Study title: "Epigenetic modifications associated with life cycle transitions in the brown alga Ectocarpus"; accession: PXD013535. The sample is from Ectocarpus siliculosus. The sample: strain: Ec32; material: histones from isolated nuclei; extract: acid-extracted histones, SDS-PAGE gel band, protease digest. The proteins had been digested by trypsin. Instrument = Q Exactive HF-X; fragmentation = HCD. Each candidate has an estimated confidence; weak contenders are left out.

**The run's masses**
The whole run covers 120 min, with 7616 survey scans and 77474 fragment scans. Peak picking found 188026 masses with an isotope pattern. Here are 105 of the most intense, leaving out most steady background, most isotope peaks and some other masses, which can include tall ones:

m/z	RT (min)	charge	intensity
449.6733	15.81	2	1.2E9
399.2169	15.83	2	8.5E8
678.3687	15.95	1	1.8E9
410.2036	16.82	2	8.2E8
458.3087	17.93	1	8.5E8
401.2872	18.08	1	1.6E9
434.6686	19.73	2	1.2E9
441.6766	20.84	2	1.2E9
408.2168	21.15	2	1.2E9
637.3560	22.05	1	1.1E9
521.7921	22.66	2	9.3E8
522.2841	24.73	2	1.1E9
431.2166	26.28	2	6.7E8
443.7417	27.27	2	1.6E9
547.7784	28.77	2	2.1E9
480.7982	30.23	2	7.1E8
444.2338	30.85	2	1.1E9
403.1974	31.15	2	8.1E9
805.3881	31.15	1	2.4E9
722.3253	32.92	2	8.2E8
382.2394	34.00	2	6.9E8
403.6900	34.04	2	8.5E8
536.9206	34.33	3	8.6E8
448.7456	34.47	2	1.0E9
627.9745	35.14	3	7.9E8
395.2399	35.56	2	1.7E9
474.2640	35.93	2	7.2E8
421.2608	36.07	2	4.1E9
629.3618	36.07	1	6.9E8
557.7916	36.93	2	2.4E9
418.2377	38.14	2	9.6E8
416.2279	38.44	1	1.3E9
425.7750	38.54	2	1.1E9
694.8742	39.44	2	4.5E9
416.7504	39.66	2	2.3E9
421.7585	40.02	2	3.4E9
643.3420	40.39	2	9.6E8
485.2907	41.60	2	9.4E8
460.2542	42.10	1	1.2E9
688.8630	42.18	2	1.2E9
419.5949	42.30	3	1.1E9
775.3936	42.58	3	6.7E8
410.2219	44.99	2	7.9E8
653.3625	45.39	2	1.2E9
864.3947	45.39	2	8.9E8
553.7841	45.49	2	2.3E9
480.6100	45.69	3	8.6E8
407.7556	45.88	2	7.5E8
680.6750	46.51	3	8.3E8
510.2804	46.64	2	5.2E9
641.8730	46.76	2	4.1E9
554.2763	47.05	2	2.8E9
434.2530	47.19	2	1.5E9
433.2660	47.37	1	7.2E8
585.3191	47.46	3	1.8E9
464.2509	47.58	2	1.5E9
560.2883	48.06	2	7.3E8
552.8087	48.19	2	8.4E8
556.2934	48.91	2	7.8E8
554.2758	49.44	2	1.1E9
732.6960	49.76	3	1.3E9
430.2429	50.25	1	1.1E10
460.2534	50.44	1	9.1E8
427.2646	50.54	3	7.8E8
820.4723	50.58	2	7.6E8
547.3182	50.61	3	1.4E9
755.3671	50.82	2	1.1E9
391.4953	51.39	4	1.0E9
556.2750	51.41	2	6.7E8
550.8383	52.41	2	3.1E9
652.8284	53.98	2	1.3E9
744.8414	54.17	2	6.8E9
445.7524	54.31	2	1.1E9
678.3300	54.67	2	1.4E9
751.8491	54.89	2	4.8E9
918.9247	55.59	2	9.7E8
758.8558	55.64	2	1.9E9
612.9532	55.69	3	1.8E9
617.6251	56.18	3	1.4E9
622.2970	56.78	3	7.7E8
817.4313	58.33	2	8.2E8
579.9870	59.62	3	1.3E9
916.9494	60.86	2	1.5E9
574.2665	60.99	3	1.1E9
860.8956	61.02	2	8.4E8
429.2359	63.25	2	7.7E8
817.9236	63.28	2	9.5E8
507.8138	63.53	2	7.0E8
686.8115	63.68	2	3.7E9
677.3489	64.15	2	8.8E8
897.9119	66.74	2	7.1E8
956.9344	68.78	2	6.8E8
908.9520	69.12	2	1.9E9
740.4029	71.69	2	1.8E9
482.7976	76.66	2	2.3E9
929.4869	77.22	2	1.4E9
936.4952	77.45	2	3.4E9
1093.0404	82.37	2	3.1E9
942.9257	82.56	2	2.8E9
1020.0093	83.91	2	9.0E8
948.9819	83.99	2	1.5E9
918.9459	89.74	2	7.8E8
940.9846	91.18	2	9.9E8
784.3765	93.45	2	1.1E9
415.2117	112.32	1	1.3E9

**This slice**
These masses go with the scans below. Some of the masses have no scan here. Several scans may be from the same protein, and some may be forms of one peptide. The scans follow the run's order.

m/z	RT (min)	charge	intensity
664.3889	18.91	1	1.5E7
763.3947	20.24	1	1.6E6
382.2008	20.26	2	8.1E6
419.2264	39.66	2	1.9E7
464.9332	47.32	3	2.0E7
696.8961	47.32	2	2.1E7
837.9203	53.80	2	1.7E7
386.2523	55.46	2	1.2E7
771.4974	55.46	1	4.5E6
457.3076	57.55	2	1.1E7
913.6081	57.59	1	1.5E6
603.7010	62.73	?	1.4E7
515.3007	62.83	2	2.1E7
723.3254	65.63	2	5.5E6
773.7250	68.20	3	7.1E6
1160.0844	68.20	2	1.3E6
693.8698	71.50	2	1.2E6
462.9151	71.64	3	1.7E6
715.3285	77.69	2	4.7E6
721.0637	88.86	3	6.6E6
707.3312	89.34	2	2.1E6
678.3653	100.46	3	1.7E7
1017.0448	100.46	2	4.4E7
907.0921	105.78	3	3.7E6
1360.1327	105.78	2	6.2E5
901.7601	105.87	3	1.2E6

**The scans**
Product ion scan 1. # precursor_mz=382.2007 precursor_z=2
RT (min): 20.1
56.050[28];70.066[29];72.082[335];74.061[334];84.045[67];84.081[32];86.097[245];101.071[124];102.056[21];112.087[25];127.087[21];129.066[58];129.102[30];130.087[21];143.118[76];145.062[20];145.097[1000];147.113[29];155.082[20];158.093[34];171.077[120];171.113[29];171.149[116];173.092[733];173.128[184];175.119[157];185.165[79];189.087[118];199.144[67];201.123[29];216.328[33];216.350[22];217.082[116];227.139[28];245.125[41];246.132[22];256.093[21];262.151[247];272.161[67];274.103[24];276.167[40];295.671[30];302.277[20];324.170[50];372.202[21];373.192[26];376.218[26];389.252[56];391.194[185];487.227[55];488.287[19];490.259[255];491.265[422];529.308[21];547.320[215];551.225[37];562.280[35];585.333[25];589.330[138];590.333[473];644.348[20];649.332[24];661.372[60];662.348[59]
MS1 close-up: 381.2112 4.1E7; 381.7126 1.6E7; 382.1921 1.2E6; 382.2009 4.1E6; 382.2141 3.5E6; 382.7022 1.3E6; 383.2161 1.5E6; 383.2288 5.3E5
Possible identities:
1) TDGTLTR 0.99
Source protein: KOW domain-containing protein (Esi_0144_0014, D7FKF8)
Identified fragments:
- 74.061: a1
- 86.097: L/I immonium
- 547.320: y5
- 175.119: y1
- 189.087: a2
- 217.082: b2
- 662.348: y6
- 389.252: y3
- 276.167: y2
- 158.093: y1-NH3
- 373.192: precursor-H2O^2
- 112.087: R-NH3 immonium
- 274.103: b3
- 256.093: b3-H2O
- 529.308: y5-H2O
Probably co-isolated: TAVVESR/2 at m/z 381.21, with b2 173.092, y2 262.151, b3 272.161, y3 391.194, y4 490.259, y5 589.330

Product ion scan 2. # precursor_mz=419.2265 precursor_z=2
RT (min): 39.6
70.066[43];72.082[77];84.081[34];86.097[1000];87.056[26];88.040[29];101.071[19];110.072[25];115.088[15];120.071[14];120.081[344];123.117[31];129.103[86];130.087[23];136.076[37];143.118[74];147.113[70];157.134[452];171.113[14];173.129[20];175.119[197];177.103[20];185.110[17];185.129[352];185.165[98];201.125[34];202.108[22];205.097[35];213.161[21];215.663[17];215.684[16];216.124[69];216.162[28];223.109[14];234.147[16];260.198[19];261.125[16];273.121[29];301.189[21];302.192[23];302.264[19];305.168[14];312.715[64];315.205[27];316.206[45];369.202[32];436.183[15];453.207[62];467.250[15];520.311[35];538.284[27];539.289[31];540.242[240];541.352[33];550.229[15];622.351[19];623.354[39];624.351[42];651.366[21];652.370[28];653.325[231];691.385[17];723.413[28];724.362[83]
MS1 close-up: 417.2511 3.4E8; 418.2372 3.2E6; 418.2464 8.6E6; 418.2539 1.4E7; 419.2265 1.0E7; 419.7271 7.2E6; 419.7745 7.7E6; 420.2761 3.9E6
Possible identities:
1) LALSYDR 0.98
Source protein: KOW domain-containing protein (Esi_0144_0014, D7FKF8)
Identified fragments:
- 86.097: L/I immonium
- 157.134: a2
- 185.129: b2
- 540.242: y4
- 653.325: y5
- 175.119: y1
- 724.362: y6
- 453.207: y3
- 136.076: Y immonium
- 201.125: internal LS
- 273.121: y2-NH3
- 88.040: D immonium
- 173.129: internal LS-CO
- 436.183: y3-NH3

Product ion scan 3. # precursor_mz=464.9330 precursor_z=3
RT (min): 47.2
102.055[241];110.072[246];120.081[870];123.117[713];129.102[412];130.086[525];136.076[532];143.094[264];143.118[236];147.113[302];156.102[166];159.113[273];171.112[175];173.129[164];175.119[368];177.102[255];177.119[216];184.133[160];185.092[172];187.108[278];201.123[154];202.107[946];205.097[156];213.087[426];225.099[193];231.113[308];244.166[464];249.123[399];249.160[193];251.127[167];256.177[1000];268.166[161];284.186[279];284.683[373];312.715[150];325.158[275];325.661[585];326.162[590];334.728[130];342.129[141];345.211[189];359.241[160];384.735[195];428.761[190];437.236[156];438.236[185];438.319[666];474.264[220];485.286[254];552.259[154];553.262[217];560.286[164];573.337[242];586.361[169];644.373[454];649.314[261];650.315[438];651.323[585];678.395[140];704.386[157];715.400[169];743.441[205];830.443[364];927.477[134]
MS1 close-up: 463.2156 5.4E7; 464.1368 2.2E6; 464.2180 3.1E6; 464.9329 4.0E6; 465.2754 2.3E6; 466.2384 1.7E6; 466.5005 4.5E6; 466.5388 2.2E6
Possible identities:
1) RVPLPDELQTPK 0.99
Source protein: KOW domain-containing protein (Esi_0144_0014, D7FKF8)
Identified fragments:
- 256.177: b2
- 120.081: b2-NH3^2
- 130.086: y1-NH3
- 244.166: y2
- 129.102: y1-H2O
- 147.113: y1
- 102.055: E immonium
- 177.119: b3^2
- 345.211: y3
- 715.400: y6
- 586.361: y5
- 342.129: internal PDE
- 678.395: b6
- 927.477: y8

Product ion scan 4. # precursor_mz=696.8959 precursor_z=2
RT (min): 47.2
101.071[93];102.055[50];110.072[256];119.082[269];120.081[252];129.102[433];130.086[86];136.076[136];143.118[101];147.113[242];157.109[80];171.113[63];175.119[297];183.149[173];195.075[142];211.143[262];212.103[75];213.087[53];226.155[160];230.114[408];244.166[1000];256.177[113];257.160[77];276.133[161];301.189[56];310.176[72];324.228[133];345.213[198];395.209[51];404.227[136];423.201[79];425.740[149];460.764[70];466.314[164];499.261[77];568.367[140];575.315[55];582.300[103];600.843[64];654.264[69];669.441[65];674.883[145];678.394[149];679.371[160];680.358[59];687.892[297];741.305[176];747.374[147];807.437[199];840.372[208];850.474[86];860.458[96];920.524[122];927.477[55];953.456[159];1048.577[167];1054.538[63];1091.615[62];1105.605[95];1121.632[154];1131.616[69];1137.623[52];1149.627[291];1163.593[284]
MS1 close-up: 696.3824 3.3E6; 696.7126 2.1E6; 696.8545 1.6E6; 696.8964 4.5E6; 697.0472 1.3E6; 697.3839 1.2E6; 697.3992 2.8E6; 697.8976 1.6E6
The same neutral mass as scan 3, in a different charge state and at about the same time. Shared peaks include that scan's b2, b6, y1, y2, y3 and y8.
Possible identities:
1) RVPLPDELQTPK 0.99
Source protein: KOW domain-containing protein (Esi_0144_0014, D7FKF8)
Identified fragments:
- 244.166: y2
- 129.102: y1-H2O
- 687.892: precursor-H2O^2
- 1149.627: b10
- 147.113: y1
- 807.437: b7
- 345.213: y3
- 1048.577: b9
- 466.314: b4
- 226.155: y2-H2O
- 1121.632: a10
- 678.394: b6
- 920.524: b8
- 256.177: b2
- 101.071: Q immonium
- 130.086: y1-NH3
- 460.764: b8^2
- 1131.616: b10-H2O
- 927.477: y8
- 575.315: b10^2
- 1137.623: y10
- 102.055: E immonium
Probably co-isolated: HGRIAMLAIAGHLTQQNTR/3 at m/z 696.71, with y1 175.119, y6 747.374, b8 850.474, y7 860.458, y9 1054.538, b11 1091.615

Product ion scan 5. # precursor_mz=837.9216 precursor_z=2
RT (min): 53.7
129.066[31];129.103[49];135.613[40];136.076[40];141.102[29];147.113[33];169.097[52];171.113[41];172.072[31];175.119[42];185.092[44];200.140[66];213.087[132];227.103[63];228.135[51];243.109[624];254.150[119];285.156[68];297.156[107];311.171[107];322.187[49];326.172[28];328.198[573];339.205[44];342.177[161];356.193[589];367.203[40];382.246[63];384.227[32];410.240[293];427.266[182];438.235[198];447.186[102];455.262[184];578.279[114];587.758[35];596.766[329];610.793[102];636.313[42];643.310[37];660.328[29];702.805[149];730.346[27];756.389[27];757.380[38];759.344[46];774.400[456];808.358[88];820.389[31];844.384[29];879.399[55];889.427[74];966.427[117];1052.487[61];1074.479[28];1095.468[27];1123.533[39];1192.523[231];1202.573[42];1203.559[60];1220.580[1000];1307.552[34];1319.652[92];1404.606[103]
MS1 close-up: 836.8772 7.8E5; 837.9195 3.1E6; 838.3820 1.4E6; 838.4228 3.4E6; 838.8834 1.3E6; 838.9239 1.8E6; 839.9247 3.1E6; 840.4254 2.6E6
Possible identities:
1) AGNIVPAYDPVSNTEK 0.99
Source protein: KOW domain-containing protein (Esi_0144_0014, D7FKF8)
Identified fragments:
- 1220.580: y11
- 243.109: b3
- 356.193: b4
- 328.198: a4
- 774.400: y7
- 438.235: b5-NH3
- 455.262: b5
- 427.266: a5
- 213.087: internal DP
- 578.279: y5
- 447.186: internal PAYD
- 610.793: y11^2
- 1319.652: y12
- 889.427: y8
- 285.156: internal GNI
- 200.140: internal NI-CO
- 1052.487: y9
- 1203.559: y11-NH3
- 169.097: internal PA
- 228.135: internal NI
- 129.103: y1-H2O
- 185.092: internal DP-CO
- 1202.573: y11-H2O
- 136.076: Y immonium
- 1123.533: y10
- 757.380: y7-NH3
- 643.310: internal PAYDPV
- 147.113: y1
- 384.227: internal GNIV
- 172.072: internal GN
- 129.066: b2
- 141.102: internal PA-CO
- 660.328: y12^2
- 756.389: y7-H2O

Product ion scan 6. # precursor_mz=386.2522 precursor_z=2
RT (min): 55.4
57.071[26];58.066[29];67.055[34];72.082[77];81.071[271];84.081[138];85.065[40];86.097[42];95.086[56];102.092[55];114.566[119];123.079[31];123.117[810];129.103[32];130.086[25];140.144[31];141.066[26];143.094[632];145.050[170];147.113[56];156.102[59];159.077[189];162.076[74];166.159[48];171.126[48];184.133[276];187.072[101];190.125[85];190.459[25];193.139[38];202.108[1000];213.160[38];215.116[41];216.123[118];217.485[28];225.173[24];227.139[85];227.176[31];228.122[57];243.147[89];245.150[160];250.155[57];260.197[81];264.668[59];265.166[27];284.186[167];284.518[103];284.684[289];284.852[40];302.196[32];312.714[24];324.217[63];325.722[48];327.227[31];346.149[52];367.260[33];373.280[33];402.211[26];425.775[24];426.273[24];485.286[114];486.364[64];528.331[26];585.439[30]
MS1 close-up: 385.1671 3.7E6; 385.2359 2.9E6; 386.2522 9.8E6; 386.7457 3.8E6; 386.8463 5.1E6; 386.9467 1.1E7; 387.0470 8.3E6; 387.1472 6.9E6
Possible identities:
1) DAVLILK 0.90
Source protein: KOW domain-containing protein (Esi_0144_0014, D7FKF8)
Identified fragments:
- 159.077: a2
- 84.081: K-NH3 immonium
- 187.072: b2
- 260.197: y2
- 72.082: V immonium
- 486.364: y4
- 147.113: y1
- 86.097: L/I immonium
- 373.280: y3
- 129.103: y1-H2O
- 585.439: y5
- 130.086: y1-NH3

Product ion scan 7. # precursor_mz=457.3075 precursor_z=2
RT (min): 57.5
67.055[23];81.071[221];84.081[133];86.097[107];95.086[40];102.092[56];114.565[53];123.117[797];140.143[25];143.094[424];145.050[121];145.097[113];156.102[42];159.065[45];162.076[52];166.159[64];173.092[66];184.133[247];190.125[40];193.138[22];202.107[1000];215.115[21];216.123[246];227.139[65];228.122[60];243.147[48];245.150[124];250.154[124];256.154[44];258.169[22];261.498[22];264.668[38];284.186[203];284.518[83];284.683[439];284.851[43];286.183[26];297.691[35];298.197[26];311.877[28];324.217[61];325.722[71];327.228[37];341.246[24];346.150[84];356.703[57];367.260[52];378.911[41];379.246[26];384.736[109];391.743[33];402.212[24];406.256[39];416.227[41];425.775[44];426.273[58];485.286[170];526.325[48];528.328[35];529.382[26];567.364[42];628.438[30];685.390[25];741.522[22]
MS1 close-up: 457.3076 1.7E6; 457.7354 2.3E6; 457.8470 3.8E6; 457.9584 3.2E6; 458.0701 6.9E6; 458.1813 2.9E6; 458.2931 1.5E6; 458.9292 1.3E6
Possible identities:
1) TAIVVGIIK 0.85
Source protein: KOW domain-containing protein (Esi_0144_0014, D7FKF8)
Identified fragments:
- 84.081: K-NH3 immonium
- 145.097: a2
- 86.097: L/I immonium
- 173.092: b2
- 628.438: y6
- 741.522: y7

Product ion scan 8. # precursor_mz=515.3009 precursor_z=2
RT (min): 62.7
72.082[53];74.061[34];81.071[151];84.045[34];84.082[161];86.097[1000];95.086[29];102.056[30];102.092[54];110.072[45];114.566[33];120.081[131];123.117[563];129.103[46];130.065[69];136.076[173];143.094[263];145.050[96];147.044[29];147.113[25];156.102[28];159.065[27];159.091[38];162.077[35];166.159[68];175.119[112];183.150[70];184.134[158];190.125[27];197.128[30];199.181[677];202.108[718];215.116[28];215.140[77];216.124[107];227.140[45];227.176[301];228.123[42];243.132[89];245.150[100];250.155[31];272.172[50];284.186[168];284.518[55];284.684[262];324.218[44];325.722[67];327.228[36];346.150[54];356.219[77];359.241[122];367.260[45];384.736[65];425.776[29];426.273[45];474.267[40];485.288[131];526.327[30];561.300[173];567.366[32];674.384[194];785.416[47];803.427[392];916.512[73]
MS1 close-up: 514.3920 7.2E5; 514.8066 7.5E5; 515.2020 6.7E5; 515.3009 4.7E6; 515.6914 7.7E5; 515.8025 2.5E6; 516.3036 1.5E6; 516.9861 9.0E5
Possible identities:
1) ILELSDIAR 0.99
Source protein: KOW domain-containing protein (Esi_0144_0014, D7FKF8)
Identified fragments:
- 86.097: L/I immonium
- 199.181: a2
- 803.427: y7
- 227.176: b2
- 674.384: y6
- 561.300: y5
- 359.241: y3
- 175.119: y1
- 356.219: b3
- 916.512: y8
- 785.416: y7-H2O
- 474.267: y4
- 84.045: E-H2O immonium
- 102.056: E immonium

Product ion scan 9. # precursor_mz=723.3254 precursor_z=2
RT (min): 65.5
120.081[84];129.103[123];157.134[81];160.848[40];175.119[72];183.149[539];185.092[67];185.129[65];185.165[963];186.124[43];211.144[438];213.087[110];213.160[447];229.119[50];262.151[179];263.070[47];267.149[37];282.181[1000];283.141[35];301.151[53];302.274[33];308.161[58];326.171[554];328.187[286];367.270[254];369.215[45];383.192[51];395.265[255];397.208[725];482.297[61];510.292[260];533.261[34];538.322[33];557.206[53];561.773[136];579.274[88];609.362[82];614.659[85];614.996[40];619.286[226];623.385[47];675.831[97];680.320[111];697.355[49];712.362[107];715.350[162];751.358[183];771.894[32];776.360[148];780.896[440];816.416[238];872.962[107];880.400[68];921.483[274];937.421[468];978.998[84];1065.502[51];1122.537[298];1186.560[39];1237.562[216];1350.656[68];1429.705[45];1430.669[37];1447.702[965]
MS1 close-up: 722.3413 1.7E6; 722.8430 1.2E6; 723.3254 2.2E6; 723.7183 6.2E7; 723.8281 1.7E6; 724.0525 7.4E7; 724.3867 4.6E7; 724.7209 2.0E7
Possible identities:
1) FFM(ox)DIPDEM(ox)LR 0.90
Source protein: KOW domain-containing protein (Esi_0144_0014, D7FKF8)
Identified fragments:
- 776.360: y6
- 712.362: y6-CH4SO
- 120.081: F immonium
- 175.119: y1
- 557.206: b4
- 267.149: a2
Probably co-isolated: VLDPLAIPIDGKGEATSTESR/3 at m/z 723.72, with b2 213.160, y2 262.151, b3 328.187, b5 538.322, y5 579.274, b6 609.362, y6 680.320, y7 751.358, y8 880.400, y9 937.421, y11 1122.537, y12 1237.562, y13 1350.656, y14 1447.702

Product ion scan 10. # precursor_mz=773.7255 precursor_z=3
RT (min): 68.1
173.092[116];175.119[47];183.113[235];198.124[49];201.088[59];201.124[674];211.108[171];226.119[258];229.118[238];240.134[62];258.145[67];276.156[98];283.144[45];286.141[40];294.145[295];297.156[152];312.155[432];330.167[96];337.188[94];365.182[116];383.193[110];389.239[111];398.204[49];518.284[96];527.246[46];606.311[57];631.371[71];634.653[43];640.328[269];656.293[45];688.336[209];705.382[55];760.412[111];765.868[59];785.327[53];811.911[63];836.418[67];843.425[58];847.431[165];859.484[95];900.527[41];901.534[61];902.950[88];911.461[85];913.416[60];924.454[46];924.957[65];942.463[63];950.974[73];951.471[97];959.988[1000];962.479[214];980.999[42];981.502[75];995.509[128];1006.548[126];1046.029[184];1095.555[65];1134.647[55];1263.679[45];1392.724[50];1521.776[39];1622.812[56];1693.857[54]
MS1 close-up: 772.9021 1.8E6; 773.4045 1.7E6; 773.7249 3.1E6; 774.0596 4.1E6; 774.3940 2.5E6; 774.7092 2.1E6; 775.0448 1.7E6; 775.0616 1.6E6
Possible identities:
1) EVTAPQATEEEKFVEIELEK 0.99
Source protein: KOW domain-containing protein (Esi_0144_0014, D7FKF8)
Identified fragments:
- 959.988: y16^2
- 201.124: a2
- 312.155: b3-H2O
- 226.119: internal PQ
- 229.118: b2
- 1046.029: y18^2
- 211.108: b2-H2O
- 847.431: y14^2
- 297.156: internal APQ
- 995.509: y17^2
- 1006.548: y8
- 173.092: internal TA
- 389.239: y3
- 760.412: y6
- 383.193: b4-H2O
- 276.156: y2
- 951.471: y16-NH3^2
- 518.284: y4
- 330.167: b3
- 859.484: y7
- 902.950: y15-NH3^2
- 911.461: y15^2
- 950.974: y16-H2O^2
- 631.371: y5
- 258.145: y2-H2O
- 1095.555: y19^2
- 811.911: y13^2
- 1622.812: y13
- 1134.647: y9
- 1693.857: y14
- 1392.724: y11
- 398.204: internal TAPQ
- 198.124: internal PQ-CO
- 527.246: internal PQATE
- 1263.679: y10
- 656.293: internal PQATEE
- 1521.776: y12

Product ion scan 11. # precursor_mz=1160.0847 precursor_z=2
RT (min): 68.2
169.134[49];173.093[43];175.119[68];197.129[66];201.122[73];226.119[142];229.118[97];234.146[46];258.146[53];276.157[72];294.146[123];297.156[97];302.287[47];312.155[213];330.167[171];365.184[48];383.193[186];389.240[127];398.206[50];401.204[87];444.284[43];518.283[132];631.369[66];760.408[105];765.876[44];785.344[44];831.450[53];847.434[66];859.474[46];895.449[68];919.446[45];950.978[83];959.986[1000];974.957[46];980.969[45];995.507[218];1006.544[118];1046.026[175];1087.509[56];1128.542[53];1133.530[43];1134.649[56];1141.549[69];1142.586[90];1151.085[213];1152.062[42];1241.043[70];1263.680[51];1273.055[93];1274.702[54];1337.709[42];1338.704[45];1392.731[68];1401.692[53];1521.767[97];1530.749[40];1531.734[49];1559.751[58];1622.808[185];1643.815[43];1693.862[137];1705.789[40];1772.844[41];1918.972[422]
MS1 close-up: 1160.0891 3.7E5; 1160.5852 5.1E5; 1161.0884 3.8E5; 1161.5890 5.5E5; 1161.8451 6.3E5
Same neutral mass as scan 10, at another charge and at about the same time. Shared peaks include that scan's y11, y12, y13, y14, y14^2, y16^2, y17^2 and y18^2.
Possible identities:
1) EVTAPQATEEEKFVEIELEK 0.99
Source protein: KOW domain-containing protein (Esi_0144_0014, D7FKF8)
Identified fragments:
- 959.986: y16^2
- 1918.972: y16
- 995.507: y17^2
- 1151.085: precursor-H2O^2
- 312.155: b3-H2O
- 383.193: b4-H2O
- 1622.808: y13
- 1046.026: y18^2
- 330.167: b3
- 226.119: internal PQ
- 1693.862: y14
- 518.283: y4
- 389.240: y3
- 1006.544: y8
- 760.408: y6
- 229.118: b2
- 297.156: internal APQ
- 1521.767: y12
- 401.204: b4
- 950.978: y16-H2O^2
- 201.122: a2
- 276.157: y2
- 1392.731: y11
- 631.369: y5
- 847.434: y14^2
- 1559.751: b14
- 1134.649: y9
- 258.146: y2-H2O
- 1263.680: y10
- 398.206: internal TAPQ
- 859.474: y7
- 173.093: internal TA

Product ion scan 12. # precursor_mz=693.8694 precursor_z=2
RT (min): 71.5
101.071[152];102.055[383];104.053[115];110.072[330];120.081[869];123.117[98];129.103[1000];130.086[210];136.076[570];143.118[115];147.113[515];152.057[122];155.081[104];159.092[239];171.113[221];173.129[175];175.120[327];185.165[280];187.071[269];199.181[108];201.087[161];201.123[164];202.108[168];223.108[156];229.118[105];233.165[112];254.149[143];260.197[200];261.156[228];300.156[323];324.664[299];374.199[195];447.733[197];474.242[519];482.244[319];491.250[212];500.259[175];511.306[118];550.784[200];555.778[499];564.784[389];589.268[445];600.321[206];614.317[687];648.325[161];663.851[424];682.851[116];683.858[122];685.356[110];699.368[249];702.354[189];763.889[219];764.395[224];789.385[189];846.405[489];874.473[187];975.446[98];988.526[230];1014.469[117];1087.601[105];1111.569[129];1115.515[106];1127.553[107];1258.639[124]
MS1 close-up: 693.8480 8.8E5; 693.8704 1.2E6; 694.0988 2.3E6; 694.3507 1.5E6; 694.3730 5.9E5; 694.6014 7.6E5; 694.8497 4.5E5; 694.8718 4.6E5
Possible identities:
1) KFEADEFFILK 0.99
Source protein: ATPase V1 complex subunit H C-terminal domain-containing protein (Esi_1053_0006, D7FH73)
Identified fragments:
- 129.103: y1-H2O
- 120.081: F immonium
- 147.113: y1
- 102.055: E immonium
- 130.086: y1-NH3
- 260.197: y2
- 447.733: y7-NH3^2
- 1111.569: y9
- 1258.639: y10
- 1014.469: b8
- 685.356: precursor-NH3^2
- 1127.553: b9
Probably co-isolated: RQPEHVFSFVVAELGTEGSIDGNQR/4 at m/z 693.85, with y1 175.120, y4 474.242, y5 589.268, b5 648.325, y6 702.354, y7 789.385, y8 846.405, y9 975.446

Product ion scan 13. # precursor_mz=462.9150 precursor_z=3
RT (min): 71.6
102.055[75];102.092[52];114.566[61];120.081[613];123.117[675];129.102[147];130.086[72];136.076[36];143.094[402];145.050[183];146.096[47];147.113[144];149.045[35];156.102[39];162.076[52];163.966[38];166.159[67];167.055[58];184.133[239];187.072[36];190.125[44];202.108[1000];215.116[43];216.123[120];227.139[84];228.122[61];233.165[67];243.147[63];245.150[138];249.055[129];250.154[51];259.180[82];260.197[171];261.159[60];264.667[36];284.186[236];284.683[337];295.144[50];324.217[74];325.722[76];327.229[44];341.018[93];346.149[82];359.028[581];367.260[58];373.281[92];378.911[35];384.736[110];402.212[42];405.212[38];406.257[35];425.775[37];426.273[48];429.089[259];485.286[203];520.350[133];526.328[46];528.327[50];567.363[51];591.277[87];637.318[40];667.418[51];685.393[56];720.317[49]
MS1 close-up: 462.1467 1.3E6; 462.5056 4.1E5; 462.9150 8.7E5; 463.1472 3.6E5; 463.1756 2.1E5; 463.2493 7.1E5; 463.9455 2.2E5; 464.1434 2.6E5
Possible identities:
1) KFEADEFFILK 0.99
Source protein: ATPase V1 complex subunit H C-terminal domain-containing protein (Esi_1053_0006, D7FH73)
Identified fragments:
- 120.081: F immonium
- 260.197: y2
- 129.102: y1-H2O
- 147.113: y1
- 520.350: y4
- 373.281: y3
- 591.277: b5
- 102.055: E immonium
- 130.086: y1-NH3
- 667.418: y5
- 720.317: b6
- 405.212: b3

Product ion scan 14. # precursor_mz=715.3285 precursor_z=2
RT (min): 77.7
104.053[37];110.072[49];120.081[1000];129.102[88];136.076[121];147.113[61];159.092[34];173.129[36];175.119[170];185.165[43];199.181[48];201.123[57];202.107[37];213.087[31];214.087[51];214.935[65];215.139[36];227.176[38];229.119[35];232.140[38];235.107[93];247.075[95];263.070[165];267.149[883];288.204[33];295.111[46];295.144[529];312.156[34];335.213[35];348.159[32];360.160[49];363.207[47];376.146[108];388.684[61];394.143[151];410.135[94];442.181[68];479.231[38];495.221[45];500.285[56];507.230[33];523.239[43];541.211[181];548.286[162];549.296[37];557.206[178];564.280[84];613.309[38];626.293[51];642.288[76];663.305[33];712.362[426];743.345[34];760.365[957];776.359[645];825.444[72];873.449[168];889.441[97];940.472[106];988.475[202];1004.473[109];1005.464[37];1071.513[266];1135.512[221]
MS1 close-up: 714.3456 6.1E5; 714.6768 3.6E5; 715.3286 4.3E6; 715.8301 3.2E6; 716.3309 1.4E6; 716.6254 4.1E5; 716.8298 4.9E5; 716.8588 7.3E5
Compared with scan 9, the neutral mass is about 15.99 Da lighter. Recurring here: that scan's b4 and y1. Shifted by that mass: that scan's y6 to 760.365.
Possible identities:
1) FFM(ox)DIPDEMLR 0.99
Source protein: KOW domain-containing protein (Esi_0144_0014, D7FKF8)
Identified fragments:
- 120.081: F immonium
- 760.365: y6
- 267.149: a2
- 295.144: b2
- 1071.513: y9-CH4SO
- 1135.512: y9
- 988.475: y8
- 557.206: b4
- 175.119: y1
- 873.449: y7
- 263.070: internal M(ox)D
- 548.286: y4
- 410.135: internal FM(ox)D
- 442.181: b3
- 201.123: internal DI-CO
- 295.111: internal FM(ox)
- 104.053: M immonium
- 229.119: internal DI
- 743.345: y6-NH3
- 288.204: y2
- 213.087: internal PD

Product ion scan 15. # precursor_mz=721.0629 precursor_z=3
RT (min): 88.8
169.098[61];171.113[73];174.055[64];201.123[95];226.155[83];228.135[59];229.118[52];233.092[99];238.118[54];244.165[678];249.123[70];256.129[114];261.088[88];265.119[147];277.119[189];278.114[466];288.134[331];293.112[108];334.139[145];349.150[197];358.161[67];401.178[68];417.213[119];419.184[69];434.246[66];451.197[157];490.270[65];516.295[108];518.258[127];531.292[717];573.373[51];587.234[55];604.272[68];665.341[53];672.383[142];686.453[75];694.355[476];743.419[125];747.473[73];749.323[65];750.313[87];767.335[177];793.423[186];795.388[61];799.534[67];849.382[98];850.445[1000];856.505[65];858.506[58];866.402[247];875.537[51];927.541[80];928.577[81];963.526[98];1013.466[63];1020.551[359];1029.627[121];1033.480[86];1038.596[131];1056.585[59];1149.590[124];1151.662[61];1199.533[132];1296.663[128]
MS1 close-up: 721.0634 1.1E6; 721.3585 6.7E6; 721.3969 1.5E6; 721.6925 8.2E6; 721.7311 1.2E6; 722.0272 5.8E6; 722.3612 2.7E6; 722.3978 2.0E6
Possible identities:
1) VPTYLGSAEDVTELINALKK 0.90
Source protein: fructose-bisphosphatase (FBP, D8LLS2)
Identified fragments:
- 1029.627: y9
- 1033.480: b10
- 928.577: y8
- 686.453: y6
- 799.534: y7
- 573.373: y5
Probably co-isolated: SSVLEALAGVPFPR/2 at m/z 721.90, with y6 672.383, y7 743.419, y8 856.505, y9 927.541, y10 1056.585

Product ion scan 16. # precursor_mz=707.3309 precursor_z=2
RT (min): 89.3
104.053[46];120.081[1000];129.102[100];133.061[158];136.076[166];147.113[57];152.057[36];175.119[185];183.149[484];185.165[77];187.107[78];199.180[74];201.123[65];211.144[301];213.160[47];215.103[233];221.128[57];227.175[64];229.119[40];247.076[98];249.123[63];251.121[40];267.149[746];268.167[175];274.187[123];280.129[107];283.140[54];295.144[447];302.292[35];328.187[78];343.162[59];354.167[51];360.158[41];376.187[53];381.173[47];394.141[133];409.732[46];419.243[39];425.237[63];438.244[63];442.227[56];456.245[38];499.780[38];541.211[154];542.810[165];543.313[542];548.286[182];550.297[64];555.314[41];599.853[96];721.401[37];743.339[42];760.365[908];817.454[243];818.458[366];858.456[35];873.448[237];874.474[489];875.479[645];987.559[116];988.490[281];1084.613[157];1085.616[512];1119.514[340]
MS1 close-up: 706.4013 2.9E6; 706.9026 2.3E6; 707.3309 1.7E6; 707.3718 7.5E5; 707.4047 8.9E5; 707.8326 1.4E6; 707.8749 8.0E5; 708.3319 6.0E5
Compared with scan 14, this peptide measures about 16.00 Da lighter. The peaks in common include that scan's b2, y1, y4, y6 and y7. Moved by the same mass: scan 14's b4 to 541.211, y9 to 1119.514.
Possible identities:
1) FFMDIPDEMLR 0.99
Source protein: KOW domain-containing protein (Esi_0144_0014, D7FKF8)
Identified fragments:
- 120.081: F immonium
- 760.365: y6
- 267.149: a2
- 295.144: b2
- 1119.514: y9
- 873.448: y7
- 175.119: y1
- 548.286: y4
- 541.211: b4
- 394.141: internal FMD
- 104.053: M immonium
- 743.339: y6-NH3
- 360.158: internal MDI
- 419.243: y3
Probably co-isolated: VDLPLGPGLFEVR/2 at m/z 706.40, with b2 215.103, y2 274.187, b3 328.187, b4 425.237, y4 550.297, y7 817.454, y8 874.474, y9 987.559, y10 1084.613

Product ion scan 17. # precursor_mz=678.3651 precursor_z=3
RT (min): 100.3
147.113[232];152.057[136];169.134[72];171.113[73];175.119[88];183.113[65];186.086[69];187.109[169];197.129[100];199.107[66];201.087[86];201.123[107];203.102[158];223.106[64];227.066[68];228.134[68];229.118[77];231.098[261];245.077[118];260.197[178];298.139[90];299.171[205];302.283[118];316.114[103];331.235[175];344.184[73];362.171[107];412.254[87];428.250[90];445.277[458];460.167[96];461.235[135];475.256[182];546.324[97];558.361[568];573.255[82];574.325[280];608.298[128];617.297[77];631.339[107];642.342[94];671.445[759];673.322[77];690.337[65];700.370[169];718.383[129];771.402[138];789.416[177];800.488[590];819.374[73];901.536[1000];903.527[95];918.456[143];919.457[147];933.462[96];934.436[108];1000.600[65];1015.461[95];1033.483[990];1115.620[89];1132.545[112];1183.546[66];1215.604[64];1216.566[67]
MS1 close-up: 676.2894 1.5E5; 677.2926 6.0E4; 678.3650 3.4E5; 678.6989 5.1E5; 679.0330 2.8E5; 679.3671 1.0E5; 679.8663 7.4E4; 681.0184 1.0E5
Against scan 15, the neutral mass is about 128.09 Da lighter. The peaks in common include that scan's b10. Moved by the same mass: that scan's y5 to 445.277 (y4 here), y6 to 558.361 (y5 here), y7 to 671.445 (y6 here), y8 to 800.488 (y7 here), y9 to 901.536 (y8 here).
Possible identities:
1) VPTYLGSAEDVTELINALK 0.95
2) PVTYLGSAEDVTELINALK 0.05
The order of two neighbouring residues is in doubt.
Source protein: fructose-bisphosphatase (FBP, D8LLS2)
Identified fragments under the best match:
- 901.536: y8
- 1033.483: b10
- 671.445: y6
- 800.488: y7
- 558.361: y5
- 445.277: y4
- 574.325: b5
- 231.098: internal TE
- 147.113: y1
- 299.171: internal INA
- 475.256: internal PTYL
- 260.197: y2
- 789.416: b8
- 331.235: y3
- 700.370: b7-H2O
- 203.102: internal TE-CO
- 919.457: b9 isotope
- 918.456: b9
- 771.402: b8-H2O
- 461.235: b4
- 718.383: b7
- 245.077: internal ED
- 1132.545: b11
- 362.171: internal PTY
- 631.339: b6
- 201.123: internal VT
- 316.114: internal AED
- 197.129: b2
- 546.324: a5
- 428.250: y4-NH3
- 412.254: internal LINA
- 201.087: internal AE
- 171.113: internal LG
- 344.184: internal TEL
- 169.134: a2
- 186.086: internal NA
- 227.066: internal ED-H2O
- 228.134: internal IN
- 199.107: internal PT
- 183.113: internal VT-H2O
- 1000.600: y9

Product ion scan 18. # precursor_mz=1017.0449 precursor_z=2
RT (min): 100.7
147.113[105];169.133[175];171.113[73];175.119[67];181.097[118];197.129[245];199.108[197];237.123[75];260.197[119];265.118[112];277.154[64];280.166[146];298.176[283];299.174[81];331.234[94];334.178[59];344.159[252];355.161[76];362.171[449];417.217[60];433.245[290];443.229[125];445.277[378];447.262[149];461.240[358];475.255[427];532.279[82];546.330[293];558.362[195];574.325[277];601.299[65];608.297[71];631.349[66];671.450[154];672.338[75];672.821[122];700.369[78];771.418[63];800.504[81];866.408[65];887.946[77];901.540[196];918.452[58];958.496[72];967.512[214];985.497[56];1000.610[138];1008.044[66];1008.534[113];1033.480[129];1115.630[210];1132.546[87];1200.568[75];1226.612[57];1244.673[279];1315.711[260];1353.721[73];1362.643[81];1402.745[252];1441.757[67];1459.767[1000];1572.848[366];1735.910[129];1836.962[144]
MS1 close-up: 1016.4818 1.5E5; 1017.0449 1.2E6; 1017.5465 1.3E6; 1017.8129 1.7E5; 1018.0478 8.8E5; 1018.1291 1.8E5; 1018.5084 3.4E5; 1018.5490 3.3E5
The same neutral mass as scan 17, in a different charge state and at about the same time. Shared peaks include scan 17's y1, y2, y3, y4, y5, y6, y8 and y9.
Possible identities:
1) VPTYLGSAEDVTELINALK 0.99
Source protein: fructose-bisphosphatase (FBP, D8LLS2)
Identified fragments:
- 1459.767: y14
- 362.171: internal PTY
- 475.255: internal PTYL
- 445.277: y4
- 1572.848: y15
- 461.240: b4
- 546.330: a5
- 433.245: a4
- 298.176: b3
- 1244.673: y11
- 574.325: b5
- 1315.711: y12
- 1402.745: y13
- 344.159: internal PTY-H2O
- 197.129: b2
- 967.512: y18^2
- 1115.630: y10
- 199.108: internal PT
- 901.540: y8
- 558.362: y5
- 169.133: a2
- 671.450: y6
- 280.166: b3-H2O
- 1836.962: y17
- 1000.610: y9
- 1033.480: b10
- 1735.910: y16
- 443.229: b4-H2O
- 260.197: y2
- 181.097: internal PT-H2O
- 1008.534: precursor-NH3^2
- 265.118: internal TY
- 147.113: y1
- 331.234: y3
- 1132.546: b11
- 532.279: internal PTYLG
- 299.174: internal INA
- 1362.643: b13
- 700.369: b7-H2O
- 237.123: internal TY-CO
- 171.113: internal LG
- 958.496: y18-H2O^2
- 1441.757: y14-H2O
- 1008.044: precursor-H2O^2
- 631.349: b6
- 277.154: internal YL
- 334.178: internal YLG
- 918.452: b9

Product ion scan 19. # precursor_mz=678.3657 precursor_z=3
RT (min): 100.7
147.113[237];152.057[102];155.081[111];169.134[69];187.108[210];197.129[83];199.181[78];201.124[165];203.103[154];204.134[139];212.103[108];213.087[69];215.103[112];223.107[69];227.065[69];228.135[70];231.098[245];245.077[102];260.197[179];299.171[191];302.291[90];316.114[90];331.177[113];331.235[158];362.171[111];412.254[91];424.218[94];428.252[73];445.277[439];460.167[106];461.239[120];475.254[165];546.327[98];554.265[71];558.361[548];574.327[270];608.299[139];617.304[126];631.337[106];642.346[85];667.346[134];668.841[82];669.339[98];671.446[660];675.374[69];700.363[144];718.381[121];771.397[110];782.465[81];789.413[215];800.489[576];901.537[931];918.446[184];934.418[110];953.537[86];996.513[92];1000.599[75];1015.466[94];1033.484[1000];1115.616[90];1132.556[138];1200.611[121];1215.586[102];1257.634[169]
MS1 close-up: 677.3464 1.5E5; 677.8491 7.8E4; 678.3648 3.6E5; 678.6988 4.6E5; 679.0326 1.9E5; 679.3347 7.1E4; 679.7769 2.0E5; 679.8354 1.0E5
Same neutral mass as scan 18, in a different charge state and at about the same time. Shared peaks include that scan's y1, y2, y3, y4, y5, y6, y8 and y9.
Possible identities:
1) VPTYLGSAEDVTELINALK 0.90
2) PVTYLGSAEDVTELINALK 0.05
The order of two neighbouring residues is in doubt.
Source protein: fructose-bisphosphatase (FBP, D8LLS2)
Identified fragments under the best match:
- 1033.484: b10
- 901.537: y8
- 671.446: y6
- 800.489: y7
- 558.361: y5
- 445.277: y4
- 574.327: b5
- 231.098: internal TE
- 147.113: y1
- 789.413: b8
- 187.108: internal DV-CO
- 299.171: internal INA
- 918.446: b9
- 260.197: y2
- 475.254: internal PTYL
- 201.124: internal VT
- 331.235: y3
- 203.103: internal TE-CO
- 700.363: b7-H2O
- 1132.556: b11
- 718.381: b7
- 461.239: b4
- 215.103: internal DV
- 362.171: internal PTY
- 771.397: b8-H2O
- 631.337: b6
- 245.077: internal ED
- 1215.586: b12-H2O
- 546.327: a5
- 1015.466: b10-H2O
- 412.254: internal LINA
- 316.114: internal AED
- 197.129: b2
- 1000.599: y9
- 428.252: y4-NH3
- 228.135: internal IN
- 213.087: internal TE-H2O
- 169.134: a2
- 227.065: internal ED-H2O

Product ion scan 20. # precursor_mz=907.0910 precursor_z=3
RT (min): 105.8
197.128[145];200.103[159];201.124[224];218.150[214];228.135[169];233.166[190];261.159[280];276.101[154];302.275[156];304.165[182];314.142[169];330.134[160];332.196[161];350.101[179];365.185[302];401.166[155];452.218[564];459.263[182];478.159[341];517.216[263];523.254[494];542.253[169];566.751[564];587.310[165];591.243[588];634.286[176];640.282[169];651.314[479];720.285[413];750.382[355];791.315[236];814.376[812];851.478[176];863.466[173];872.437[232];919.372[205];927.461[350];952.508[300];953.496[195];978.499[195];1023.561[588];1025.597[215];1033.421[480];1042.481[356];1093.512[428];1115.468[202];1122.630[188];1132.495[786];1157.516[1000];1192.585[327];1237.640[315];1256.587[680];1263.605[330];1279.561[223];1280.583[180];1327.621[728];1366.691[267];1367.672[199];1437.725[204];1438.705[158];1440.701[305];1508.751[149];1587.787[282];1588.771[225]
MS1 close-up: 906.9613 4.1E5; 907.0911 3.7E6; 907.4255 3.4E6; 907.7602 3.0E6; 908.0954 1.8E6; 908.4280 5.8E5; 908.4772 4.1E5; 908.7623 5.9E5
Possible identities:
1) DSM(ox)QLEAQNVFLAVDDLYQASM(ox)AK 0.99
Source protein: KOW domain-containing protein (Esi_0144_0014, D7FKF8)
Identified fragments:
- 1157.516: y10
- 814.376: y7
- 1132.495: b10
- 1327.621: y12
- 1256.587: y11
- 591.243: b5
- 452.218: y4
- 523.254: y5
- 1033.421: b9
- 651.314: y6
- 1093.512: y10-CH4SO
- 720.285: b6
- 1042.481: y9
- 750.382: y7-CH4SO
- 927.461: y8
- 478.159: b4
- 1192.585: y11-CH4SO
- 1440.701: y13
- 365.185: y3
- 1587.787: y14
- 261.159: internal FL
- 791.315: b7
- 201.124: y2-NH3
- 1279.561: b11
- 218.150: y2
- 919.372: b8
- 1115.468: b10-NH3
- 233.166: internal FL-CO
- 350.101: b3
- 634.286: y6-NH3
- 863.466: y8-CH4SO
- 587.310: y6-CH4SO
- 332.196: internal FLA
- 200.103: internal AQ
- 401.166: internal AVDD
- 276.101: internal M(ox)Q
Probably co-isolated: FGVAAEDVATTAYEIVR/2 at m/z 906.46, with b3 304.165, y8 952.508, y11 1237.640, y12 1366.691, y13 1437.725, y14 1508.751

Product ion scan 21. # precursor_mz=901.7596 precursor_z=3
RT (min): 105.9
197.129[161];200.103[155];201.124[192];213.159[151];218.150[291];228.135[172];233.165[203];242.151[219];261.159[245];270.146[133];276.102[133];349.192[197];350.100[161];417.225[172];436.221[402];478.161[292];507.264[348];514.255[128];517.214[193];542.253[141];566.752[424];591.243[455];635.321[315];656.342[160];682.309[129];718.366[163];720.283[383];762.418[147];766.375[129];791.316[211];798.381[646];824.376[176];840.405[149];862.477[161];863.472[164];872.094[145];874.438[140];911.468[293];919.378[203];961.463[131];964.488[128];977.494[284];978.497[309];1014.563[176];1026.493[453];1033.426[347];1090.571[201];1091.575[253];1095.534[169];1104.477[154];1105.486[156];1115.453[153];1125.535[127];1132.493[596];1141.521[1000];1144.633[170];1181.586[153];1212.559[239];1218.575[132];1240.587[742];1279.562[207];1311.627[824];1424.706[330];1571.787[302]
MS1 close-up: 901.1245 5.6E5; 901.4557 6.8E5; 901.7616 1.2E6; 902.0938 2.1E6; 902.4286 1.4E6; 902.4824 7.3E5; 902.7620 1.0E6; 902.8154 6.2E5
Compared with scan 20, this peptide measures about 15.99 Da lighter. The peaks in common include that scan's b5, b6, b7, b8, b9, b10, b11 and y2. Moved by the same mass: that scan's y3 to 349.192, y4 to 436.221, y5 to 507.264, y6 to 635.321, y7 to 798.381.
Possible identities:
1) DSM(ox)QLEAQNVFLAVDDLYQASMAK 0.99
Source protein: KOW domain-containing protein (Esi_0144_0014, D7FKF8)
Identified fragments:
- 1141.521: y10
- 1311.627: y12
- 1240.587: y11
- 798.381: y7
- 1132.493: b10
- 591.243: b5
- 1026.493: y9
- 436.221: y4
- 720.283: b6
- 507.264: y5
- 1033.426: b9
- 1424.706: y13
- 635.321: y6
- 1571.787: y14
- 911.468: y8
- 478.161: b4
- 218.150: y2
- 261.159: internal FL
- 242.151: internal QL
- 791.316: b7
- 1279.562: b11
- 919.378: b8
- 233.165: internal FL-CO
- 349.192: y3
- 201.124: y2-NH3
- 350.100: b3
- 200.103: internal AQ
- 1115.453: b10-NH3
- 276.102: internal M(ox)Q

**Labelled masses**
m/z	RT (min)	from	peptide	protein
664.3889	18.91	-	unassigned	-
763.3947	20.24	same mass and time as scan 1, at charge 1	TDGTLTR	KOW domain-containing protein (D7FKF8)
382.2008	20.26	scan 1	TDGTLTR	KOW domain-containing protein (D7FKF8)
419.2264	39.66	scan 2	LALSYDR	KOW domain-containing protein (D7FKF8)
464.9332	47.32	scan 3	RVPLPDELQTPK	KOW domain-containing protein (D7FKF8)
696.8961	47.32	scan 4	RVPLPDELQTPK	KOW domain-containing protein (D7FKF8)
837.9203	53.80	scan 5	AGNIVPAYDPVSNTEK	KOW domain-containing protein (D7FKF8)
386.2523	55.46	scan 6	DAVLILK	KOW domain-containing protein (D7FKF8)
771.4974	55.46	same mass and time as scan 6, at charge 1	DAVLILK	KOW domain-containing protein (D7FKF8)
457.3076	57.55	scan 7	TAIVVGIIK	KOW domain-containing protein (D7FKF8)
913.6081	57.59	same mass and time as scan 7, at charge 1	TAIVVGIIK	KOW domain-containing protein (D7FKF8)
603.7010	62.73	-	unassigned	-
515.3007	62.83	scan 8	ILELSDIAR	KOW domain-containing protein (D7FKF8)
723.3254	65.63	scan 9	FFM(ox)DIPDEM(ox)LR	KOW domain-containing protein (D7FKF8)
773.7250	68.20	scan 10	EVTAPQATEEEKFVEIELEK	KOW domain-containing protein (D7FKF8)
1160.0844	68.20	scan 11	EVTAPQATEEEKFVEIELEK	KOW domain-containing protein (D7FKF8)
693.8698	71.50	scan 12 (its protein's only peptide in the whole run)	KFEADEFFILK	ATPase V1 complex subunit H C-terminal domain-containing protein (D7FH73) (rests on one peptide)
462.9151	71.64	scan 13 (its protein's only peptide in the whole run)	KFEADEFFILK	ATPase V1 complex subunit H C-terminal domain-containing protein (D7FH73) (rests on one peptide)
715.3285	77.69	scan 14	FFM(ox)DIPDEMLR	KOW domain-containing protein (D7FKF8)
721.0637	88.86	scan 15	VPTYLGSAEDVTELINALKK	FBP
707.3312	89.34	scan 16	FFMDIPDEMLR	KOW domain-containing protein (D7FKF8)
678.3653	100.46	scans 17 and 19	VPTYLGSAEDVTELINALK	FBP
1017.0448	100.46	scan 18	VPTYLGSAEDVTELINALK	FBP
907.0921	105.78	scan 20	DSM(ox)QLEAQNVFLAVDDLYQASM(ox)AK	KOW domain-containing protein (D7FKF8)
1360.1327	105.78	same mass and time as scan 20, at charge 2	DSM(ox)QLEAQNVFLAVDDLYQASM(ox)AK	KOW domain-containing protein (D7FKF8)
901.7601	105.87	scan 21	DSM(ox)QLEAQNVFLAVDDLYQASMAK	KOW domain-containing protein (D7FKF8)

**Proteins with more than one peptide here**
- Scans 1, 2, 3, 4, 5, 6, 7, 8, 9, 10, 11, 14, 16, 20 and 21: 10 peptides of KOW domain-containing protein (Esi_0144_0014, D7FKF8). These scans cover residues 109-128, 147-158, 239-262, 274-280, 284-310, 323-329, 336-344, 353-359 and 363-371 of its 389 residues.
- Scans 15, 17, 18 and 19: 2 peptides of fructose-bisphosphatase (FBP, D8LLS2). These scans cover residues 383-402 of its 406 residues.